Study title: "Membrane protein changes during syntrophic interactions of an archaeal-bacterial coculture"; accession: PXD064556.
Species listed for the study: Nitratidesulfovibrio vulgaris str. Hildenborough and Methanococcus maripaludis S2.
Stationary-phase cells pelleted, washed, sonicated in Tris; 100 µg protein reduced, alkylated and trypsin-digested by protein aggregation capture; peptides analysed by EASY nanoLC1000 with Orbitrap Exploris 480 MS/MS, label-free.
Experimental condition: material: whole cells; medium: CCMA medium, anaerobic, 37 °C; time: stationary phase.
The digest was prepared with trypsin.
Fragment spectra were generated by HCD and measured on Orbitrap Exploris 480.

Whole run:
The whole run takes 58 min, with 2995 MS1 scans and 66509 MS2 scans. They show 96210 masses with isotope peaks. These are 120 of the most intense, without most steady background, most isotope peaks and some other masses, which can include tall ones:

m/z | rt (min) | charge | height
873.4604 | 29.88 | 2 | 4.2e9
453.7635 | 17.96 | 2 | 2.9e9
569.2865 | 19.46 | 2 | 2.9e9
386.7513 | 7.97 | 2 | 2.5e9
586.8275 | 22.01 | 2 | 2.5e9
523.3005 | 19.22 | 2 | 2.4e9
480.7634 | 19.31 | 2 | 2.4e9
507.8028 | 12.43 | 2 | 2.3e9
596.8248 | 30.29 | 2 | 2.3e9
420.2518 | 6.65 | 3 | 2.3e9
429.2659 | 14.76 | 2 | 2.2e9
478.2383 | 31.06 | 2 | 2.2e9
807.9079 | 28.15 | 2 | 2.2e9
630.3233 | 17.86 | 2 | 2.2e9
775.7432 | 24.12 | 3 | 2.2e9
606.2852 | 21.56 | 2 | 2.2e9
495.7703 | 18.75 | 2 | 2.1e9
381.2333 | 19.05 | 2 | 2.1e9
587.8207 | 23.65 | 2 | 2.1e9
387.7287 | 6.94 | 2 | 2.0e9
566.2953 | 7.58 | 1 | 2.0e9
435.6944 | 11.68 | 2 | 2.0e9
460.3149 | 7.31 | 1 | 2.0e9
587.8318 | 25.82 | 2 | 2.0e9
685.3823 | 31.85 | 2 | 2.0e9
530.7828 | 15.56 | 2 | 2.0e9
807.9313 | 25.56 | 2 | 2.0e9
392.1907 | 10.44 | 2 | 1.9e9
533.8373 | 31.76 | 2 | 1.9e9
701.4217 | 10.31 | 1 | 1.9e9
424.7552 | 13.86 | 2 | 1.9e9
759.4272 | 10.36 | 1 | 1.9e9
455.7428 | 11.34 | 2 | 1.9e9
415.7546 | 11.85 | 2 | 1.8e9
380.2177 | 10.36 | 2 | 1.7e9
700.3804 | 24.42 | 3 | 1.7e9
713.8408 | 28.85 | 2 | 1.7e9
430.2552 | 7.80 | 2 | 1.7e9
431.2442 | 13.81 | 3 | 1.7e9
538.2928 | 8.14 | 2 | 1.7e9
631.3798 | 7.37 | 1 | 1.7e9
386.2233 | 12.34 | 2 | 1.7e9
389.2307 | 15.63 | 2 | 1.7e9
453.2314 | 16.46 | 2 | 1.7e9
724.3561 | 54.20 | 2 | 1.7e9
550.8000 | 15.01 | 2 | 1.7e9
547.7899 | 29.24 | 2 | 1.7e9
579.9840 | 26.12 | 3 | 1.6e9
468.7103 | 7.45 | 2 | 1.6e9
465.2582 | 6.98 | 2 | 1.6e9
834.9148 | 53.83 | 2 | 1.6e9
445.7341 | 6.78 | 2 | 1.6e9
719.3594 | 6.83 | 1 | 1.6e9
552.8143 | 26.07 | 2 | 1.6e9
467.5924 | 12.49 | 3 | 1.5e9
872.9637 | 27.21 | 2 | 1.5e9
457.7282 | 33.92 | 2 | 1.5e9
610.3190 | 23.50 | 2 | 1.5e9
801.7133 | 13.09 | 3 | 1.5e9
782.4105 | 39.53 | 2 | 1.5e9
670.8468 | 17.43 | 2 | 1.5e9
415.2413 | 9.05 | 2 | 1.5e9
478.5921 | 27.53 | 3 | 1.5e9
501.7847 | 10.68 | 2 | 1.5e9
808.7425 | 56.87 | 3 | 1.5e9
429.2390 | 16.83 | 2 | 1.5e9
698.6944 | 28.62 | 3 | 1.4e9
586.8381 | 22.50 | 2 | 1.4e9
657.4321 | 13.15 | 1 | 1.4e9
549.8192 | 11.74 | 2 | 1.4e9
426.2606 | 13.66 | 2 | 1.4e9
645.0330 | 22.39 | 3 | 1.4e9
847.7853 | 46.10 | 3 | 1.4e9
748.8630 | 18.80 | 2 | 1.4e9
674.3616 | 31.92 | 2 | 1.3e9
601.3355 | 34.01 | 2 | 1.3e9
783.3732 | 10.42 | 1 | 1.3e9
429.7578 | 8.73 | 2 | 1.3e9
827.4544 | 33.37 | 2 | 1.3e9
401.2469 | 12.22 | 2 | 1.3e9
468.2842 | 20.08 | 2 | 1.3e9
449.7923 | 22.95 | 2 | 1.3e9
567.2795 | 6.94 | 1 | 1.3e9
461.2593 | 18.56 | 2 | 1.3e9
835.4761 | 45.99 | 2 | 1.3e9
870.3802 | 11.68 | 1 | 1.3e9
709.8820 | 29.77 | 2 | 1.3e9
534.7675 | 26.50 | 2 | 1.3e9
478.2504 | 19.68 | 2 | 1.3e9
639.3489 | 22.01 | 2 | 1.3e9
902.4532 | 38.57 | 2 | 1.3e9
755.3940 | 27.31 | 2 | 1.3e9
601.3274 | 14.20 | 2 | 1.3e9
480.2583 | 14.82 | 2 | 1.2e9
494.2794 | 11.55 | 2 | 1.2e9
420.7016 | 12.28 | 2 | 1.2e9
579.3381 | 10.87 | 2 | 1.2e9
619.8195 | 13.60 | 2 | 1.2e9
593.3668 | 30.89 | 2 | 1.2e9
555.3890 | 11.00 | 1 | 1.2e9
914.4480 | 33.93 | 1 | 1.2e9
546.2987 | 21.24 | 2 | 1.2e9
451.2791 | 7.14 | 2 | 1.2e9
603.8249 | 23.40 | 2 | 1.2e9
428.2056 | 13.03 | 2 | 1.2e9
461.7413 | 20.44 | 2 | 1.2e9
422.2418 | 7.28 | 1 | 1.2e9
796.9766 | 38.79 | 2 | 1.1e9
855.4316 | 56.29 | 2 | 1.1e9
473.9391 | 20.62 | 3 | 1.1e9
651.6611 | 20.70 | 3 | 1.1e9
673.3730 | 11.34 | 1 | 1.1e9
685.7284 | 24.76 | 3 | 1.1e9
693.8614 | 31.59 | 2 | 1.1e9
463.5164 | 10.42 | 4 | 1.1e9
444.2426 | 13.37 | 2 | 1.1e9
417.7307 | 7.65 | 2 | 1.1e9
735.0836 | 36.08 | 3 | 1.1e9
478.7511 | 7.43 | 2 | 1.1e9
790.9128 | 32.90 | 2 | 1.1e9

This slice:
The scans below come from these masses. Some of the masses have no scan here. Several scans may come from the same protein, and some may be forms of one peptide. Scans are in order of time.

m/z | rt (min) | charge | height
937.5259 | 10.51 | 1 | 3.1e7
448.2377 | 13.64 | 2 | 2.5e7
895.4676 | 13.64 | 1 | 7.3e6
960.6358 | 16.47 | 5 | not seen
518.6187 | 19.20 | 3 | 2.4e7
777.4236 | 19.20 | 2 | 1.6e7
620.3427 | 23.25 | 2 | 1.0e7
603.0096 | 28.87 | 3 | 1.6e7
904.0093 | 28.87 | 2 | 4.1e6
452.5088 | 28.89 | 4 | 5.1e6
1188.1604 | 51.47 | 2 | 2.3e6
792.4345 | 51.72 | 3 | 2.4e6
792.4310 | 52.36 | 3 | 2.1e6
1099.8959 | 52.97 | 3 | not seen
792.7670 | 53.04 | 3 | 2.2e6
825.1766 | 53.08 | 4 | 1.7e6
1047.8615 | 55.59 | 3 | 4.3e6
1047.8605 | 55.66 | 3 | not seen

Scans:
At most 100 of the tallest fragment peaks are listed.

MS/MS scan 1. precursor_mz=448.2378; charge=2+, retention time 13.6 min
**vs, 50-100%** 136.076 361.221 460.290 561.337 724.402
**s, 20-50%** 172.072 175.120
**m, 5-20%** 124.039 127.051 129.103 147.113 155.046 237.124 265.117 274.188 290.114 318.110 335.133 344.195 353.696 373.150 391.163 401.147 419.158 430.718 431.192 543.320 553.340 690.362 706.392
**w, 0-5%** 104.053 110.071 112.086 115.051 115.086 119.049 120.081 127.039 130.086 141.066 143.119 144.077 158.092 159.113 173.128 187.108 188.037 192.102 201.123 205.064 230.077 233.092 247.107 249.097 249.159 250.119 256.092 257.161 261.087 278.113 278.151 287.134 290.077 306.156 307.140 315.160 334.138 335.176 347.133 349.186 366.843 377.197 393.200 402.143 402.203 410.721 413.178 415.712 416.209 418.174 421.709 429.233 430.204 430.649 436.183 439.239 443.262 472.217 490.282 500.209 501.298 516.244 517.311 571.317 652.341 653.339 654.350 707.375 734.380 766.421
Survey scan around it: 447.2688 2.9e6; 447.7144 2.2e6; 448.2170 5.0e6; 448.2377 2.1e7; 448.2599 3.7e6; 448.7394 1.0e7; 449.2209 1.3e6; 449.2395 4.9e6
Fragment matches: y1 (175.120), y2 (274.188), y3 (361.221), y4 (460.290), y5 (561.337), y6 (724.402), b2 (172.072), b3 (335.133), b4 (436.183), y1-NH3 (158.092), y2-NH3 (257.161), y3-NH3 (344.195), y4-NH3 (443.262), y6-H2O (706.392), y6-NH3 (707.375), y6-H2O^2 (353.696), y7-H2O^2 (410.721), b2-NH3 (155.046), b3-NH3 (318.110), b4-H2O (418.174), b4-NH3 (419.158), a2 (144.077), a3 (307.140), internal VS-CO (159.113), internal TV-CO (173.128), internal VS (187.108), internal TV (201.123), internal YT-CO (237.124), internal YT-H2O (247.107), internal NY-CO (250.119), internal YT (265.117), internal NY (278.113), imm. R-NH3 (112.086), imm. Y (136.076)
ID: GNYTVSVR (prob. 0.99)
Protein: Heterodisulfide reductase, putative (DVU_0848, Q72DT1, Nitratidesulfovibrio vulgaris)

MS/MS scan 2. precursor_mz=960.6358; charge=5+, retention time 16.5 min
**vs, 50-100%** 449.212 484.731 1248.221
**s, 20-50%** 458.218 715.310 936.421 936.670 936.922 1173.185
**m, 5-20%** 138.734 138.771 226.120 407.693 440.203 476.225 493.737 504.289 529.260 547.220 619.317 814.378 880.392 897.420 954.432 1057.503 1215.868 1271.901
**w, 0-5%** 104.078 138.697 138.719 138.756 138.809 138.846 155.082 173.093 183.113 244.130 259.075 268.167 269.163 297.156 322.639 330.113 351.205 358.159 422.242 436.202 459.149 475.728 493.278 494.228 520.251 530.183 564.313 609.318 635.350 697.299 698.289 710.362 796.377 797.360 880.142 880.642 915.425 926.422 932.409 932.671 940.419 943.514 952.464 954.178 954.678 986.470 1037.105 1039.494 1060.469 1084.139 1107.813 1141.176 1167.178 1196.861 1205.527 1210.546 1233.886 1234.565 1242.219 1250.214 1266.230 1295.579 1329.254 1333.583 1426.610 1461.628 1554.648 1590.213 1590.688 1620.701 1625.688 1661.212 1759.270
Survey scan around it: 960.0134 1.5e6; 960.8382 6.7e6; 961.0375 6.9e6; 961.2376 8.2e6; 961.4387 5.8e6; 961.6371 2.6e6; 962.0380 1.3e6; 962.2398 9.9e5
Fragment matches: none made
ID: unknown

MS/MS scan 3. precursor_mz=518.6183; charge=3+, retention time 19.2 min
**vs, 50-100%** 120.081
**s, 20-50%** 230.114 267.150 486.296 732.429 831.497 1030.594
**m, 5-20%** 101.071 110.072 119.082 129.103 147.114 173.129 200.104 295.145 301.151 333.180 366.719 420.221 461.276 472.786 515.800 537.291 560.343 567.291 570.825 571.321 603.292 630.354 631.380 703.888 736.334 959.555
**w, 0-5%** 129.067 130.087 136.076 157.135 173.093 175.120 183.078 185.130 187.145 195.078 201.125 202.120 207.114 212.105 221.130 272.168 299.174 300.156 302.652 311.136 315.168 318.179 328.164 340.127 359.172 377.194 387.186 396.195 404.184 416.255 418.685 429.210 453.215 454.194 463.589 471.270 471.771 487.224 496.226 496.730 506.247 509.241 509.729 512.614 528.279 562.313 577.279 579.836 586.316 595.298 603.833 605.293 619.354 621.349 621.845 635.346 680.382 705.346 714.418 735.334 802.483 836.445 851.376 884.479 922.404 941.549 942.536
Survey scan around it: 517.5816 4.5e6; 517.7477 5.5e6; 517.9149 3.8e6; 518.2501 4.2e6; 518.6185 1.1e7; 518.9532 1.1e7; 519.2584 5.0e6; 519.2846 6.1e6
Fragment matches: y1 (147.114), y3 (333.180), y4 (461.276), y5 (560.343), y6 (631.380), y7 (732.429), y7^2 (366.719), y8 (831.497), y8^2 (416.255), y9 (959.555), y10 (1030.594), y10^2 (515.800), y11^2 (579.836), y12^2 (630.354), y13^2 (703.888), b2 (295.145), b3 (396.195), y1-H2O (129.103), y1-NH3 (130.087), y3-H2O (315.168), y7-H2O (714.418), y9-H2O (941.549), y9-NH3 (942.536), y9-NH3^2 (471.771), y11-H2O^2 (570.825), y11-NH3^2 (571.321), y12-H2O^2 (621.349), y12-NH3^2 (621.845), b4-H2O (506.247), b5-H2O (577.279), b6-H2O (705.346), a2 (267.150), precursor-H2O^3 (512.614), internal TA (173.093), internal VT-CO (173.129), internal QA (200.104), internal VT (201.125), internal TQ-CO (202.120), internal TQ-H2O (212.105), internal TQ (230.114), internal AQV (299.174), internal TQA (301.151), internal QAQ (328.164), internal TQAQ (429.210), imm. Q (101.071), imm. F (120.081)
ID: FFTQAQVTAVKGEK (prob. 0.99)
Protein: Heterodisulfide reductase, putative (DVU_0848, Q72DT1, Nitratidesulfovibrio vulgaris)

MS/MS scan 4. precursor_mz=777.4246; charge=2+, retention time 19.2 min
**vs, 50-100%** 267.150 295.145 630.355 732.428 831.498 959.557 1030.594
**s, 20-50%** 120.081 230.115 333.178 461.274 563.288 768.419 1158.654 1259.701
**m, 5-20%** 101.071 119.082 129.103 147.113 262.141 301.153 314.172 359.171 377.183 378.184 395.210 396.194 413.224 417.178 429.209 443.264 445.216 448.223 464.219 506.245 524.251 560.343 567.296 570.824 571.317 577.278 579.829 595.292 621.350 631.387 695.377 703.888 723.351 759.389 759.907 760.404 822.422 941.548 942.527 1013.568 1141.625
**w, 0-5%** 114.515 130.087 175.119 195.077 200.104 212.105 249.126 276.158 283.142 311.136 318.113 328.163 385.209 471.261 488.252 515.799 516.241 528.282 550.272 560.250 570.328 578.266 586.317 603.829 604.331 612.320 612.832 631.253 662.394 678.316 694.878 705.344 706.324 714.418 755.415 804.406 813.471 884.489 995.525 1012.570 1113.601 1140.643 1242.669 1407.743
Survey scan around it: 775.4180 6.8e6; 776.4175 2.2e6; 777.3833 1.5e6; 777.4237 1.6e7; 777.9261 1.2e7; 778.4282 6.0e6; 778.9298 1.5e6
Same neutral mass as scan 3, at another charge and at about the same time. The peaks in common include that scan's y7, y8, y9, y10, y10^2, y11^2, y12^2 and y13^2.
Fragment matches: y1 (147.113), y2 (276.158), y3 (333.178), y4 (461.274), y5 (560.343), y6 (631.387), y7 (732.428), y8 (831.498), y9 (959.557), y10 (1030.594), y10^2 (515.799), y11 (1158.654), y11^2 (579.829), y12 (1259.701), y12^2 (630.355), y13^2 (703.888), b2 (295.145), b3 (396.194), b4 (524.251), b5 (595.292), b6 (723.351), b7 (822.422), b13 (1407.743), y1-H2O (129.103), y1-NH3 (130.087), y4-H2O (443.264), y7-H2O (714.418), y9-H2O (941.548), y9-NH3 (942.527), y10-NH3 (1013.568), y11-H2O (1140.643), y11-NH3 (1141.625), y11-H2O^2 (570.824), y11-NH3^2 (571.317), y12-NH3 (1242.669), y12-H2O^2 (621.350), y13-H2O^2 (694.878), y13-NH3^2 (695.377), b3-H2O (378.184), b4-H2O (506.245), b5-H2O (577.278), b5-NH3 (578.266), b6-H2O (705.344), b6-NH3 (706.324), b7-H2O (804.406), a2 (267.150), a5 (567.296), precursor-H2O^2 (768.419), internal QA (200.104), internal TQ-H2O (212.105), internal TQ (230.115), internal FT (249.126), internal TQA-H2O (283.142), internal TQA (301.153), internal QAQ (328.163), internal FTQ-H2O (359.171), internal FTQ (377.183), internal TQAQ (429.209), internal FTQA (448.223), imm. Q (101.071), imm. F (120.081)
ID: FFTQAQVTAVKGEK (prob. 0.99)
Protein: Heterodisulfide reductase, putative (DVU_0848, Q72DT1, Nitratidesulfovibrio vulgaris)

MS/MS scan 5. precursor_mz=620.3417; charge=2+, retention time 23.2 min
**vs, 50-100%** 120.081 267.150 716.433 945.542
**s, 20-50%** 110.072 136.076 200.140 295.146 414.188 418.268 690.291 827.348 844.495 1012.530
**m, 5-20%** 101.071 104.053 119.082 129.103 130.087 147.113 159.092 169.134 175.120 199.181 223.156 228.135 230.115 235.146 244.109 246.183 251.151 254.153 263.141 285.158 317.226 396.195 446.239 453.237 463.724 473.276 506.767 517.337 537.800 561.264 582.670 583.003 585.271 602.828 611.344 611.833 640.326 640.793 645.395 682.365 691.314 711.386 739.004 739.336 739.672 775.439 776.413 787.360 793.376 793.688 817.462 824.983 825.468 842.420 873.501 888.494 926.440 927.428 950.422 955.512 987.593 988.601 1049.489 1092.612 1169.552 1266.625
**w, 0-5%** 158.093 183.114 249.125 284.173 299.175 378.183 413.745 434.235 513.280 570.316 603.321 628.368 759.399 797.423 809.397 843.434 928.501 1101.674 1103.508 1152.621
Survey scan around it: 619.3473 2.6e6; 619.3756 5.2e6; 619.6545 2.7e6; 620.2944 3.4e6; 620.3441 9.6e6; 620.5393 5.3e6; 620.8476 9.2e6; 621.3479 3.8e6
Relative to scan 3, the neutral mass is about 314.16 Da lighter. Shared peaks include that scan's b2, b3 and y1. Shifted by that mass: scan 3's y5 to 246.183 (y2 here), y7 to 418.268 (y4 here), y8 to 517.337 (y5 here), y9 to 645.395 (y6 here), y10 to 716.433 (y7 here).
Fragment matches: y1 (147.113), y2 (246.183), y4 (418.268), y5 (517.337), y6 (645.395), y7 (716.433), y8 (844.495), y9 (945.542), y9^2 (473.276), y10 (1092.612), b2 (295.146), b3 (396.195), y1-H2O (129.103), y1-NH3 (130.087), y6-NH3 (628.368), y8-H2O^2 (413.745), y10-H2O^2 (537.800), b3-H2O (378.183), a2 (267.150), precursor-H2O^2 (611.344), precursor-NH3^2 (611.833), internal QV-CO (200.140), internal QV (228.135), internal TQ (230.115), internal FT (249.125), internal AQV (299.175), imm. Q (101.071), imm. F (120.081)
ID: FFTQAQVTAVK (prob. 0.99)
Protein: Heterodisulfide reductase, putative (DVU_0848, Q72DT1, Nitratidesulfovibrio vulgaris)
Looks chimeric with: VYVREETGDMQGWVHEDEAAR (4+, m/z 620.04): y1 (175.120), b2 (263.141), y4 (446.239), y5 (561.264), y8 (926.440), b9 (1049.489)

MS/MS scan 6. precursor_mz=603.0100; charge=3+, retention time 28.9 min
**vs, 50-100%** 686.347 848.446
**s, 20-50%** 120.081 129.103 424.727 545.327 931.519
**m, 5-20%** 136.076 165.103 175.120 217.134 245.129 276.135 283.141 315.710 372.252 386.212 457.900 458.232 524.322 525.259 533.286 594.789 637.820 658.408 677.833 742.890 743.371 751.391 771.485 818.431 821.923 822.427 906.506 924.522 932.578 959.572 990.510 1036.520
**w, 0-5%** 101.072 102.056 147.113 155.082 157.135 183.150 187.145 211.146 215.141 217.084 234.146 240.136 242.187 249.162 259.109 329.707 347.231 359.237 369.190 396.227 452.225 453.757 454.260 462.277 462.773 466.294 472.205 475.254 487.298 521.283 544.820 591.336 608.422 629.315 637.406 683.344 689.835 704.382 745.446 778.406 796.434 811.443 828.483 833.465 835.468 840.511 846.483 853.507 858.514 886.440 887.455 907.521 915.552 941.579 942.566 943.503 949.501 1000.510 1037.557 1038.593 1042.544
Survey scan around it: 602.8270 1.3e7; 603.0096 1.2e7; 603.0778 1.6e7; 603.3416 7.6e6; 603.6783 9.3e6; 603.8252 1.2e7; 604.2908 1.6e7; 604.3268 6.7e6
Fragment matches: y1 (175.120), y3 (386.212), y4 (533.286), y6 (751.391), y7 (848.446), y7^2 (424.727), y8 (949.501), y8^2 (475.254), y9 (1036.520), b5 (658.408), b5^2 (329.707), b6 (771.485), b8 (959.572), y3-NH3 (369.190), y12-H2O^2 (704.382), b7-H2O (840.511), imm. F (120.081), imm. Y (136.076)
ID: RKPLYLSTPFAFPNR (prob. 0.99)
Protein: Heterodisulfide reductase, putative (DVU_0848, Q72DT1, Nitratidesulfovibrio vulgaris)
Looks chimeric with: KLPGQLESALPGMRDEAQQLAR (4+, m/z 602.83): b2 (242.187), y4 (487.298), b5 (524.322), b6 (637.406), b9 (924.522)

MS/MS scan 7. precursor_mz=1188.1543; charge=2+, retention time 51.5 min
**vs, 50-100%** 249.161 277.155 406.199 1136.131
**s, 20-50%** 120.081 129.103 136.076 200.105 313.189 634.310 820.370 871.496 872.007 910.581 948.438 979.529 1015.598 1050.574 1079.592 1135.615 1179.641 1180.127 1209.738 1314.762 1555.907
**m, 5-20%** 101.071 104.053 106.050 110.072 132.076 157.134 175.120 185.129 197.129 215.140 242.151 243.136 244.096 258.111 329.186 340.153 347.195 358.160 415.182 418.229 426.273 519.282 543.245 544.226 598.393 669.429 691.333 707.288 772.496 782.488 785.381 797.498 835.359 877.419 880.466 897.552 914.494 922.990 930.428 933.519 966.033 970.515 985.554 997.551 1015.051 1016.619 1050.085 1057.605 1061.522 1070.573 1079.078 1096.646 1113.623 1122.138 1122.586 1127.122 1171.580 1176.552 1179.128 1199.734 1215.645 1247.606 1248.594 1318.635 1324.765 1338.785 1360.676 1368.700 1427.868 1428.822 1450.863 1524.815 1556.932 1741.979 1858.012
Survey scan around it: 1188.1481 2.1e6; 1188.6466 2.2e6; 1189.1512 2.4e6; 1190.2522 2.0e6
Fragment matches: y1 (106.050), y3 (347.195), y4 (418.229), y7 (772.496), y9 (1015.598), y11 (1199.734), y12 (1314.762), y13 (1427.868), y15 (1555.907), y17 (1741.979), y17^2 (871.496), y19^2 (985.554), y20^2 (1050.085), b2 (277.155), b3 (406.199), b4 (519.282), b5 (634.310), b6 (691.333), b7 (820.370), b9 (948.438), b10 (1061.522), b11 (1176.552), b13 (1360.676), b17^2 (922.990), b18^2 (979.529), b19^2 (1015.051), b20^2 (1079.078), b21^2 (1135.615), y3-H2O (329.186), b9-H2O (930.428), b18-H2O^2 (970.515), b20-NH3^2 (1070.573), b21-NH3^2 (1127.122), a2 (249.161), precursor-H2O^2 (1179.128), precursor-NH3^2 (1179.641), internal AI-CO (157.134), internal AI (185.129), internal AQ (200.105), internal IE-CO (215.140), internal QL (242.151), internal IE (243.136), internal EGA (258.111), internal LAQ (313.189), internal ELD-H2O (340.153), internal ELD (358.160), internal ELDG (415.182), internal LLAQ (426.273), imm. Q (101.071), imm. Y (136.076)
ID: YIELDGEGAIDAIKDKLLAQLS (prob. 0.90)
Protein: Adenylate kinase (adk, Q72AR0, Nitratidesulfovibrio vulgaris)

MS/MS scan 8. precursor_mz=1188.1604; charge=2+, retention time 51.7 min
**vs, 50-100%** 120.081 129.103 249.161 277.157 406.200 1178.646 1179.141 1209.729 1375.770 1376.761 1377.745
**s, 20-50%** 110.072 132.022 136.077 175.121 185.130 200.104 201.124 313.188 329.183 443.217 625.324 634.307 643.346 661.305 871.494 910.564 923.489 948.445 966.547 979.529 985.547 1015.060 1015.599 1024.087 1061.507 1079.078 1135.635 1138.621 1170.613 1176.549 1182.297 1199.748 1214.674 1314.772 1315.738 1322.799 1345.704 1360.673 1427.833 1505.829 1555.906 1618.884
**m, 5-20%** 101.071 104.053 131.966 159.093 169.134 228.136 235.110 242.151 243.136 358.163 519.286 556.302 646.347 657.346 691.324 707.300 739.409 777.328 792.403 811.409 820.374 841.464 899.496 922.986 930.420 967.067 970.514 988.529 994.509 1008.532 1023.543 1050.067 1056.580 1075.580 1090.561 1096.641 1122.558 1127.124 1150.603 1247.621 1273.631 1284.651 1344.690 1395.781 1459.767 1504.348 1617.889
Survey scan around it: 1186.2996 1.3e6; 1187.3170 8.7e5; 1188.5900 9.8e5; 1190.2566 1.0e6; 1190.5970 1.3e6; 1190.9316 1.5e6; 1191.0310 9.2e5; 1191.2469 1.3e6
Same precursor as scan 7 and at about the same time. Recurring here: that scan's b21^2, y9, y11, y12, y15, y17^2, y19^2 and y20^2.
Fragment matches: y9 (1015.599), y11 (1199.748), y12 (1314.772), y13 (1427.833), y15 (1555.906), y17^2 (871.494), y19^2 (985.547), y20^2 (1050.067), b2 (277.157), b3 (406.200), b4 (519.286), b5 (634.307), b6 (691.324), b7 (820.374), b9 (948.445), b10 (1061.507), b11 (1176.549), b13 (1360.673), b17^2 (922.986), b18^2 (979.529), b19^2 (1015.060), b20^2 (1079.078), b21^2 (1135.635), y2-H2O (201.124), y3-H2O (329.183), b9-H2O (930.420), b18-H2O^2 (970.514), b21-NH3^2 (1127.124), a2 (249.161), precursor-H2O^2 (1179.141), internal GAI (242.151), internal LAQ (313.188), internal ELD (358.163), imm. Q (101.071), imm. Y (136.077), b17^2 isotope (923.489)
ID: YIELDGEGAIDAIKDKLLAQLS (prob. 0.90)
Protein: Adenylate kinase (adk, Q72AR0, Nitratidesulfovibrio vulgaris)

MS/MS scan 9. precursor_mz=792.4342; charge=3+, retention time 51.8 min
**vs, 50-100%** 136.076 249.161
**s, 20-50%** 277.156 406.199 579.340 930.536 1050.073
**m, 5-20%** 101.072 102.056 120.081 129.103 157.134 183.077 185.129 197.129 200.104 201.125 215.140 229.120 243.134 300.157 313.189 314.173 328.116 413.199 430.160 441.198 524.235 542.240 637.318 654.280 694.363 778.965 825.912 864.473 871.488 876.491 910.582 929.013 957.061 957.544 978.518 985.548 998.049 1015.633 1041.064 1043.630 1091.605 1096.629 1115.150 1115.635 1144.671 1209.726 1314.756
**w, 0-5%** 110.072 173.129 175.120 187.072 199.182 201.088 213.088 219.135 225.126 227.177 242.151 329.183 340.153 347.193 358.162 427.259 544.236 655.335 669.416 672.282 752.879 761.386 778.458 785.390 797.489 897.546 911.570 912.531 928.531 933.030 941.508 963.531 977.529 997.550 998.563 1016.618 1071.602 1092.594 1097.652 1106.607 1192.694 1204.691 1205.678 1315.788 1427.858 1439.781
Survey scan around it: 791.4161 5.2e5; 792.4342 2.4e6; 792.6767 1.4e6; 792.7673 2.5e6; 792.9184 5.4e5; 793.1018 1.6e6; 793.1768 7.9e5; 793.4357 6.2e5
The same neutral mass as scan 7, at another charge and at about the same time. Shared peaks include scan 7's b2, b3, y3, y12, y13, y17^2, y19^2 and y20^2.
Fragment matches: y2 (219.135), y3 (347.193), y9 (1015.633), y12 (1314.756), y13 (1427.858), y15^2 (778.458), y17^2 (871.488), y18^2 (929.013), y19^2 (985.548), y20^2 (1050.073), y21^2 (1106.607), b2 (277.156), b3 (406.199), y2-H2O (201.125), y3-H2O (329.183), y20-H2O^2 (1041.064), a2 (249.161), internal GAI (242.151), internal AID (300.157), internal LAQ (313.189), internal ELD-H2O (340.153), internal ELD (358.162), imm. Q (101.072), imm. E (102.056), imm. Y (136.076), y15^2 isotope (778.965)
ID: YIELDGEGAIDAIKDKLLAQLS (prob. 0.99)
Protein: Adenylate kinase (adk, Q72AR0, Nitratidesulfovibrio vulgaris)
Looks chimeric with: AQQADTLHVGDALTVEAEILLNGIDPGHIR (4+, m/z 792.43): y1 (175.120), b2 (200.104), y5 (579.340), y6 (694.363), y8 (864.473), y9 (978.518), y10 (1091.605), y11 (1204.691)

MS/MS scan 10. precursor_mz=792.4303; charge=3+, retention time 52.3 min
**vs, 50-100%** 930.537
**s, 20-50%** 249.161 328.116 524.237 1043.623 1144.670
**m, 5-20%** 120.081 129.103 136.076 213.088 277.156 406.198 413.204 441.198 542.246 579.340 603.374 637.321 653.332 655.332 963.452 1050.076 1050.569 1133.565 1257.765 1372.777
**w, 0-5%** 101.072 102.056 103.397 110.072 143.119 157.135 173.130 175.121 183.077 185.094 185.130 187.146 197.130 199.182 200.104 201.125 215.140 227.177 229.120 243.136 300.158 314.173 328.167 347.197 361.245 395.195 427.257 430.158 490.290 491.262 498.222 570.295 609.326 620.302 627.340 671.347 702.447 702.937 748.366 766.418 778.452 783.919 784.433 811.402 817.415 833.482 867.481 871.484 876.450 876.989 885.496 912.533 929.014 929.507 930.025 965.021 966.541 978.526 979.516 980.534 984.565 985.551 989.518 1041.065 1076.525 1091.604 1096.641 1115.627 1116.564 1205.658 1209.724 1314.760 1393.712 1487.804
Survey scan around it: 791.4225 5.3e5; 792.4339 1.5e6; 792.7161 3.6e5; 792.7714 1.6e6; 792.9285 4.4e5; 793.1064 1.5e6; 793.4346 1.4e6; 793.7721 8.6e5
The same precursor as scan 9. The peaks in common include scan 9's b3, y3, y12, y15^2, y17^2, y18^2, y19^2 and y20^2.
Fragment matches: y3 (347.197), y12 (1314.760), y15^2 (778.452), y17^2 (871.484), y18^2 (929.014), y19^2 (985.551), y20^2 (1050.076), b2 (277.156), b3 (406.198), b18^2 (979.516), y2-H2O (201.125), y20-H2O^2 (1041.065), a2 (249.161), imm. Q (101.072), imm. E (102.056), imm. Y (136.076), y20^2 isotope (1050.569)
ID: YIELDGEGAIDAIKDKLLAQLS (prob. 0.90)
Protein: Adenylate kinase (adk, Q72AR0, Nitratidesulfovibrio vulgaris)

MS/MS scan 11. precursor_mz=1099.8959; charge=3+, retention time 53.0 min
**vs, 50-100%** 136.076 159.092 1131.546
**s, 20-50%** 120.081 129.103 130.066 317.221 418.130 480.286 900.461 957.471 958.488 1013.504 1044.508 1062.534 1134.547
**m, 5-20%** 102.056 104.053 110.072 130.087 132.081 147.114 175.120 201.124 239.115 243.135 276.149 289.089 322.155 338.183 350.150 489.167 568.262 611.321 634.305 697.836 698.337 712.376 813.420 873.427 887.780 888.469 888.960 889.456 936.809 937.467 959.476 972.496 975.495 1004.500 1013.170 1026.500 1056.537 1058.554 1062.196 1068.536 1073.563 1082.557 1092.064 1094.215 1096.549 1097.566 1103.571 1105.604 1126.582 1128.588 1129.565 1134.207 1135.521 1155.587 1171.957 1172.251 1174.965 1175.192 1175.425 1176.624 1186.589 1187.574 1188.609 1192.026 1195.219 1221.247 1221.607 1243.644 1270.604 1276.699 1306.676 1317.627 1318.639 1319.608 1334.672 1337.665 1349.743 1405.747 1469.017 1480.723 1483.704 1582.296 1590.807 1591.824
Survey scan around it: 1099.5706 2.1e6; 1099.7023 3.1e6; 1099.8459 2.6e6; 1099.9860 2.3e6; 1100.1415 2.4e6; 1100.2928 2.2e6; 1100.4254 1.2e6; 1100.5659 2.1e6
Fragment matches: y1 (175.120), y10 (1176.624), y14 (1590.807), y28^2 (1480.723), b2 (239.115), b3 (338.183), b13 (1337.665), b14^2 (697.836), y18-NH3^2 (972.496), y21-H2O^2 (1129.565), b11-H2O (1135.521), b11-H2O^2 (568.262), precursor-NH3^3 (1094.215), imm. E (102.056), imm. M (104.053), imm. H (110.072), imm. F (120.081), b14^2 isotope (698.337), y14 isotope (1591.824)
ID: HTVPNSADLSMLAGALEGEVENEFELGLAKR (prob. 0.60)
Protein: Heterodisulfide reductase, putative (DVU_0848, Q72DT1, Nitratidesulfovibrio vulgaris), if the peptide is right

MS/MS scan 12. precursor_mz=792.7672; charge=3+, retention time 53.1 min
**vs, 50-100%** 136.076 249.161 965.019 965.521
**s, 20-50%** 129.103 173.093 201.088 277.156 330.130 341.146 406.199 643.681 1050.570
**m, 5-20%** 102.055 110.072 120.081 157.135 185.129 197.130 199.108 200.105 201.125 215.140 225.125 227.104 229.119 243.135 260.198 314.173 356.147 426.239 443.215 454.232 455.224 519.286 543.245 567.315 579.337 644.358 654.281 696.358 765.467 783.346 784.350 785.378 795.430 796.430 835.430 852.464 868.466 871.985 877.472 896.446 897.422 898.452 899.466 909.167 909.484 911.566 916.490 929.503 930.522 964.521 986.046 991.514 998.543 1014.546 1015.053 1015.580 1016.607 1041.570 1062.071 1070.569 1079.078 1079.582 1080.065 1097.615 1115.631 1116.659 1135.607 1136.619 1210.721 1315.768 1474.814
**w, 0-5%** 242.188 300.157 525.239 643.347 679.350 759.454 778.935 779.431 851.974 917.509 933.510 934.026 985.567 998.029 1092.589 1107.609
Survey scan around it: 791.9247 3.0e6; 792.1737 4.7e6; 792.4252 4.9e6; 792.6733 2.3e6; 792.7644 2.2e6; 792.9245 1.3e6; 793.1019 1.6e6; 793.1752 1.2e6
Against scan 8, this peptide measures about 0.97 Da heavier. Recurring here: scan 8's b2, b3, b4 and b19^2. Shifted by that mass, divided by the ion's charge: that scan's b20^2 to 1079.582, y12 to 1315.768, y17^2 to 871.985, y19^2 to 986.046, y20^2 to 1050.570.
Fragment matches: y9 (1016.607), y12 (1315.768), y17^2 (871.985), y18^2 (929.503), y19^2 (986.046), y20^2 (1050.570), b2 (277.156), b3 (406.199), b4 (519.286), b19^2 (1015.053), b20^2 (1079.582), y2-H2O (201.125), y20-H2O^2 (1041.570), b20-H2O^2 (1070.569), a2 (249.161), internal AID (300.157), internal LAQ(deam) (314.173), imm. E (102.055), imm. Y (136.076)
ID: YIELDGEGAIDAIKDKLLAQ(deam)LS (prob. 0.90)
Protein: Adenylate kinase (adk, Q72AR0, Nitratidesulfovibrio vulgaris)

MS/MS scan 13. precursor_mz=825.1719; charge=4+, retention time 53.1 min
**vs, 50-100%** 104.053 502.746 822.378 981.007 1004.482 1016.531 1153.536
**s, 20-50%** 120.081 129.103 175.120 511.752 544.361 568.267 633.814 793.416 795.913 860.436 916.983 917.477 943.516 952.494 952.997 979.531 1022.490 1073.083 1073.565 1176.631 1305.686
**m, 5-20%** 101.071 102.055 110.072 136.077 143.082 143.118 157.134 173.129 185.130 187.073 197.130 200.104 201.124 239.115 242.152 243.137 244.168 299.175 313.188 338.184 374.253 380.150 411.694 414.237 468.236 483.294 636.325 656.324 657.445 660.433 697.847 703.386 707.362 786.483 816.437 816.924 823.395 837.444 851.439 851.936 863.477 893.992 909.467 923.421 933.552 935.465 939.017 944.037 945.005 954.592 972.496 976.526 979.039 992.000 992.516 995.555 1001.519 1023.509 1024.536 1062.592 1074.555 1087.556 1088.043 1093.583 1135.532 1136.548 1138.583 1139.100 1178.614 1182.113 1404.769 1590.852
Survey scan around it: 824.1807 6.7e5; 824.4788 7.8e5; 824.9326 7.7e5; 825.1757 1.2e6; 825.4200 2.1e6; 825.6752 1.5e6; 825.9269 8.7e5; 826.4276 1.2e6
Fragment matches: y1 (175.120), y3 (374.253), y5 (544.361), y6 (657.445), y7 (786.483), y8 (933.552), y9 (1062.592), y10 (1176.631), y11 (1305.686), y12 (1404.769), y14^2 (795.913), y15^2 (860.436), y16^2 (916.983), y17^2 (952.494), y18^2 (981.007), y19^2 (1016.531), y20^2 (1073.083), y21^2 (1138.583), y22^2 (1182.113), b2 (239.115), b3 (338.184), b8 (822.378), b8^2 (411.694), b9 (935.465), b9^2 (468.236), b10 (1022.490), b10^2 (511.752), b11 (1153.536), b12^2 (633.814), b14^2 (697.847), y15-H2O^2 (851.439), y18-NH3^2 (972.496), b10-H2O (1004.482), b10-H2O^2 (502.746), b11-H2O (1135.532), b11-H2O^2 (568.267), internal LA-CO (157.134), internal TV-CO (173.129), internal LA (185.130), internal AD (187.073), internal VP (197.130), internal AGA (200.104), internal TV (201.124), internal LAG (242.152), internal LE (243.137), internal LAGA (313.188), imm. E (102.055), imm. M (104.053), imm. H (110.072), imm. F (120.081), y15-H2O^2 isotope (851.936), y16^2 isotope (917.477), y17^2 isotope (952.997)
ID: HTVPNSADLSMLAGALEGEVENEFELGLAKR (prob. 0.99)
Protein: Heterodisulfide reductase, putative (DVU_0848, Q72DT1, Nitratidesulfovibrio vulgaris)

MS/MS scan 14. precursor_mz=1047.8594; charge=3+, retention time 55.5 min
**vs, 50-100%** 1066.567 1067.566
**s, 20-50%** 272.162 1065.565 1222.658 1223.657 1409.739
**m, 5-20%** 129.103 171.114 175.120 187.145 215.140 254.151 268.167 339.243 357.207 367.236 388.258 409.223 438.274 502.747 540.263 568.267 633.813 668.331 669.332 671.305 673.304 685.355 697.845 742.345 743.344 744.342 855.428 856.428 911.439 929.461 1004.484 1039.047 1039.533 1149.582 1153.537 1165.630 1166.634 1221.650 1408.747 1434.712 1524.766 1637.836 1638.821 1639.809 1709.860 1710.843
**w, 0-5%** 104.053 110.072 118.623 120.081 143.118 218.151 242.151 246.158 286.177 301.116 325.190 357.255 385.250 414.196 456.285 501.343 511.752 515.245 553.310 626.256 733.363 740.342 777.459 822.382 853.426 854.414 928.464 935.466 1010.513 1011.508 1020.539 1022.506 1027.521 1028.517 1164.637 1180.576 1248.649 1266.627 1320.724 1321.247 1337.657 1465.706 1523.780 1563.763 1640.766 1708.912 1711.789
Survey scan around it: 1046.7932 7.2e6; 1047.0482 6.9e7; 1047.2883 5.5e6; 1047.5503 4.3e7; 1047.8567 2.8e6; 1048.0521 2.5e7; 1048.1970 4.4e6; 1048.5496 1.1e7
Relative to scan 13, this peptide measures about 156.10 Da lighter. Shared peaks include that scan's b8, b9, b10, b10^2, b11, b12^2 and b14^2. Shifted by that mass: that scan's y3 to 218.151 (y2 here), y5 to 388.258 (y4 here), y6 to 501.343 (y5 here), y8 to 777.459 (y7 here), y10 to 1020.539 (y9 here).
Fragment matches: y2 (218.151), y4 (388.258), y5 (501.343), y7 (777.459), y9 (1020.539), y10 (1149.582), y11 (1248.649), y13 (1434.712), y14 (1563.763), b8 (822.382), b9 (935.466), b10 (1022.506), b10^2 (511.752), b11 (1153.537), b12 (1266.627), b12^2 (633.813), b13 (1337.657), b13^2 (669.332), b14^2 (697.845), b15 (1465.706), b15^2 (733.363), b17^2 (854.414), y1-H2O (129.103), y18-H2O^2 (929.461), b10-H2O (1004.484), b10-H2O^2 (502.747), b11-H2O^2 (568.267), imm. M (104.053), imm. H (110.072), imm. F (120.081)
ID: HTVPNSADLSMLAGALEGEVENEFELGLAK (prob. 0.99)
Protein: Heterodisulfide reductase, putative (DVU_0848, Q72DT1, Nitratidesulfovibrio vulgaris)
Looks chimeric with: VATIANDWGVPLLAMMYAR (2+, m/z 1046.54): b2 (171.114), y1 (175.120), y2 (246.158), b3 (272.162), y3 (409.223), b5 (456.285), y4 (540.263), y5 (671.305), b7 (685.355), y6 (742.345), y7 (855.428), b9 (928.464), b10 (1027.521), y9 (1065.565), y10 (1164.637), y11 (1221.650)

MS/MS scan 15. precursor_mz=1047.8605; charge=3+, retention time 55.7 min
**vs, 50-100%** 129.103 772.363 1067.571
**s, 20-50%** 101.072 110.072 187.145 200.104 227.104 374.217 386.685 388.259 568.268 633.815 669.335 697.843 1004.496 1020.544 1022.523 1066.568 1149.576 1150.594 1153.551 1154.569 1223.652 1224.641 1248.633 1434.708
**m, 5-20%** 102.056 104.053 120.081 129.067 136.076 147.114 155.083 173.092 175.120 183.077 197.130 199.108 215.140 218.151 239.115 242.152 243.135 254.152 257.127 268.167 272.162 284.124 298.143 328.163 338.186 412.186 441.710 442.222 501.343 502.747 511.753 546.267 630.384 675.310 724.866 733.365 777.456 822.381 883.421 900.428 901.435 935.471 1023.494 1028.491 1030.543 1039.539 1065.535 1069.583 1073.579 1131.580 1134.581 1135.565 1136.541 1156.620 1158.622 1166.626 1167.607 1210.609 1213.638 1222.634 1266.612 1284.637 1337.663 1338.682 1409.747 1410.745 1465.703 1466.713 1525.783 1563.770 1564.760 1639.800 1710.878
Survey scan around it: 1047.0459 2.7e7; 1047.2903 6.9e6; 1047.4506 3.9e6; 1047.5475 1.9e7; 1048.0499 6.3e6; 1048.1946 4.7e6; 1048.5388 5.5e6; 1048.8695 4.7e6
Same precursor as scan 14 and at about the same time. Shared peaks include scan 14's y2, y4, y5, y7, y9, y10, y13 and y14.
Fragment matches: y1 (147.114), y2 (218.151), y4 (388.259), y5 (501.343), y6 (630.384), y7 (777.456), y9 (1020.544), y10 (1149.576), y13 (1434.708), y14 (1563.770), b2 (239.115), b3 (338.186), b8 (822.381), b9 (935.471), b10^2 (511.753), b11 (1153.551), b12 (1266.612), b12^2 (633.815), b13 (1337.663), b13^2 (669.335), b14^2 (697.843), b15 (1465.703), b15^2 (733.365), y1-H2O (129.103), y10-H2O (1131.580), b10-H2O (1004.496), b10-H2O^2 (502.747), b11-H2O^2 (568.268), internal AGA (200.104), internal LAG (242.152), imm. E (102.056), imm. M (104.053), imm. H (110.072), imm. F (120.081), b15 isotope (1466.713), y14 isotope (1564.760)
ID: HTVPNSADLSMLAGALEGEVENEFELGLAK (prob. 0.99)
Protein: Heterodisulfide reductase, putative (DVU_0848, Q72DT1, Nitratidesulfovibrio vulgaris)

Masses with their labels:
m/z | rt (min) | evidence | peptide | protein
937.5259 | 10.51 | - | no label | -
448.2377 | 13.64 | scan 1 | GNYTVSVR | Heterodisulfide reductase, putative (Q72DT1)
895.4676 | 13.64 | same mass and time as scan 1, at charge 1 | GNYTVSVR | Heterodisulfide reductase, putative (Q72DT1)
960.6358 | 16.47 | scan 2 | no label | -
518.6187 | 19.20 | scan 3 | FFTQAQVTAVKGEK | Heterodisulfide reductase, putative (Q72DT1)
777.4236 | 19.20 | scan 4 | FFTQAQVTAVKGEK | Heterodisulfide reductase, putative (Q72DT1)
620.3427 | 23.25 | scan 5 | FFTQAQVTAVK | Heterodisulfide reductase, putative (Q72DT1)
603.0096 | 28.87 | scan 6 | RKPLYLSTPFAFPNR | Heterodisulfide reductase, putative (Q72DT1)
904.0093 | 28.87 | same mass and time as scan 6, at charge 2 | RKPLYLSTPFAFPNR | Heterodisulfide reductase, putative (Q72DT1)
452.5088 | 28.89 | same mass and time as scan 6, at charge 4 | RKPLYLSTPFAFPNR | Heterodisulfide reductase, putative (Q72DT1)
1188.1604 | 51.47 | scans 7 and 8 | YIELDGEGAIDAIKDKLLAQLS | adk
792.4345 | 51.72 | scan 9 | YIELDGEGAIDAIKDKLLAQLS | adk
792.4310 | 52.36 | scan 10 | YIELDGEGAIDAIKDKLLAQLS | adk
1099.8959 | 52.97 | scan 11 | HTVPNSADLSMLAGALEGEVENEFELGLAKR (uncertain) | Heterodisulfide reductase, putative (Q72DT1), if the peptide is right
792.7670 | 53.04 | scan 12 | YIELDGEGAIDAIKDKLLAQ(deam)LS | adk
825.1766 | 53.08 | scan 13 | HTVPNSADLSMLAGALEGEVENEFELGLAKR | Heterodisulfide reductase, putative (Q72DT1)
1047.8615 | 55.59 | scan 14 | HTVPNSADLSMLAGALEGEVENEFELGLAK | Heterodisulfide reductase, putative (Q72DT1)
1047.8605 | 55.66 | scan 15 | HTVPNSADLSMLAGALEGEVENEFELGLAK | Heterodisulfide reductase, putative (Q72DT1)

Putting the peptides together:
- Scans 1, 3, 4, 5, 6, 13, 14 and 15: 6 peptides of Heterodisulfide reductase, putative (DVU_0848, Q72DT1, Nitratidesulfovibrio vulgaris). These scans cover residues 73-94 and 99-143 of its 412 residues. Scan 11 may belong here too.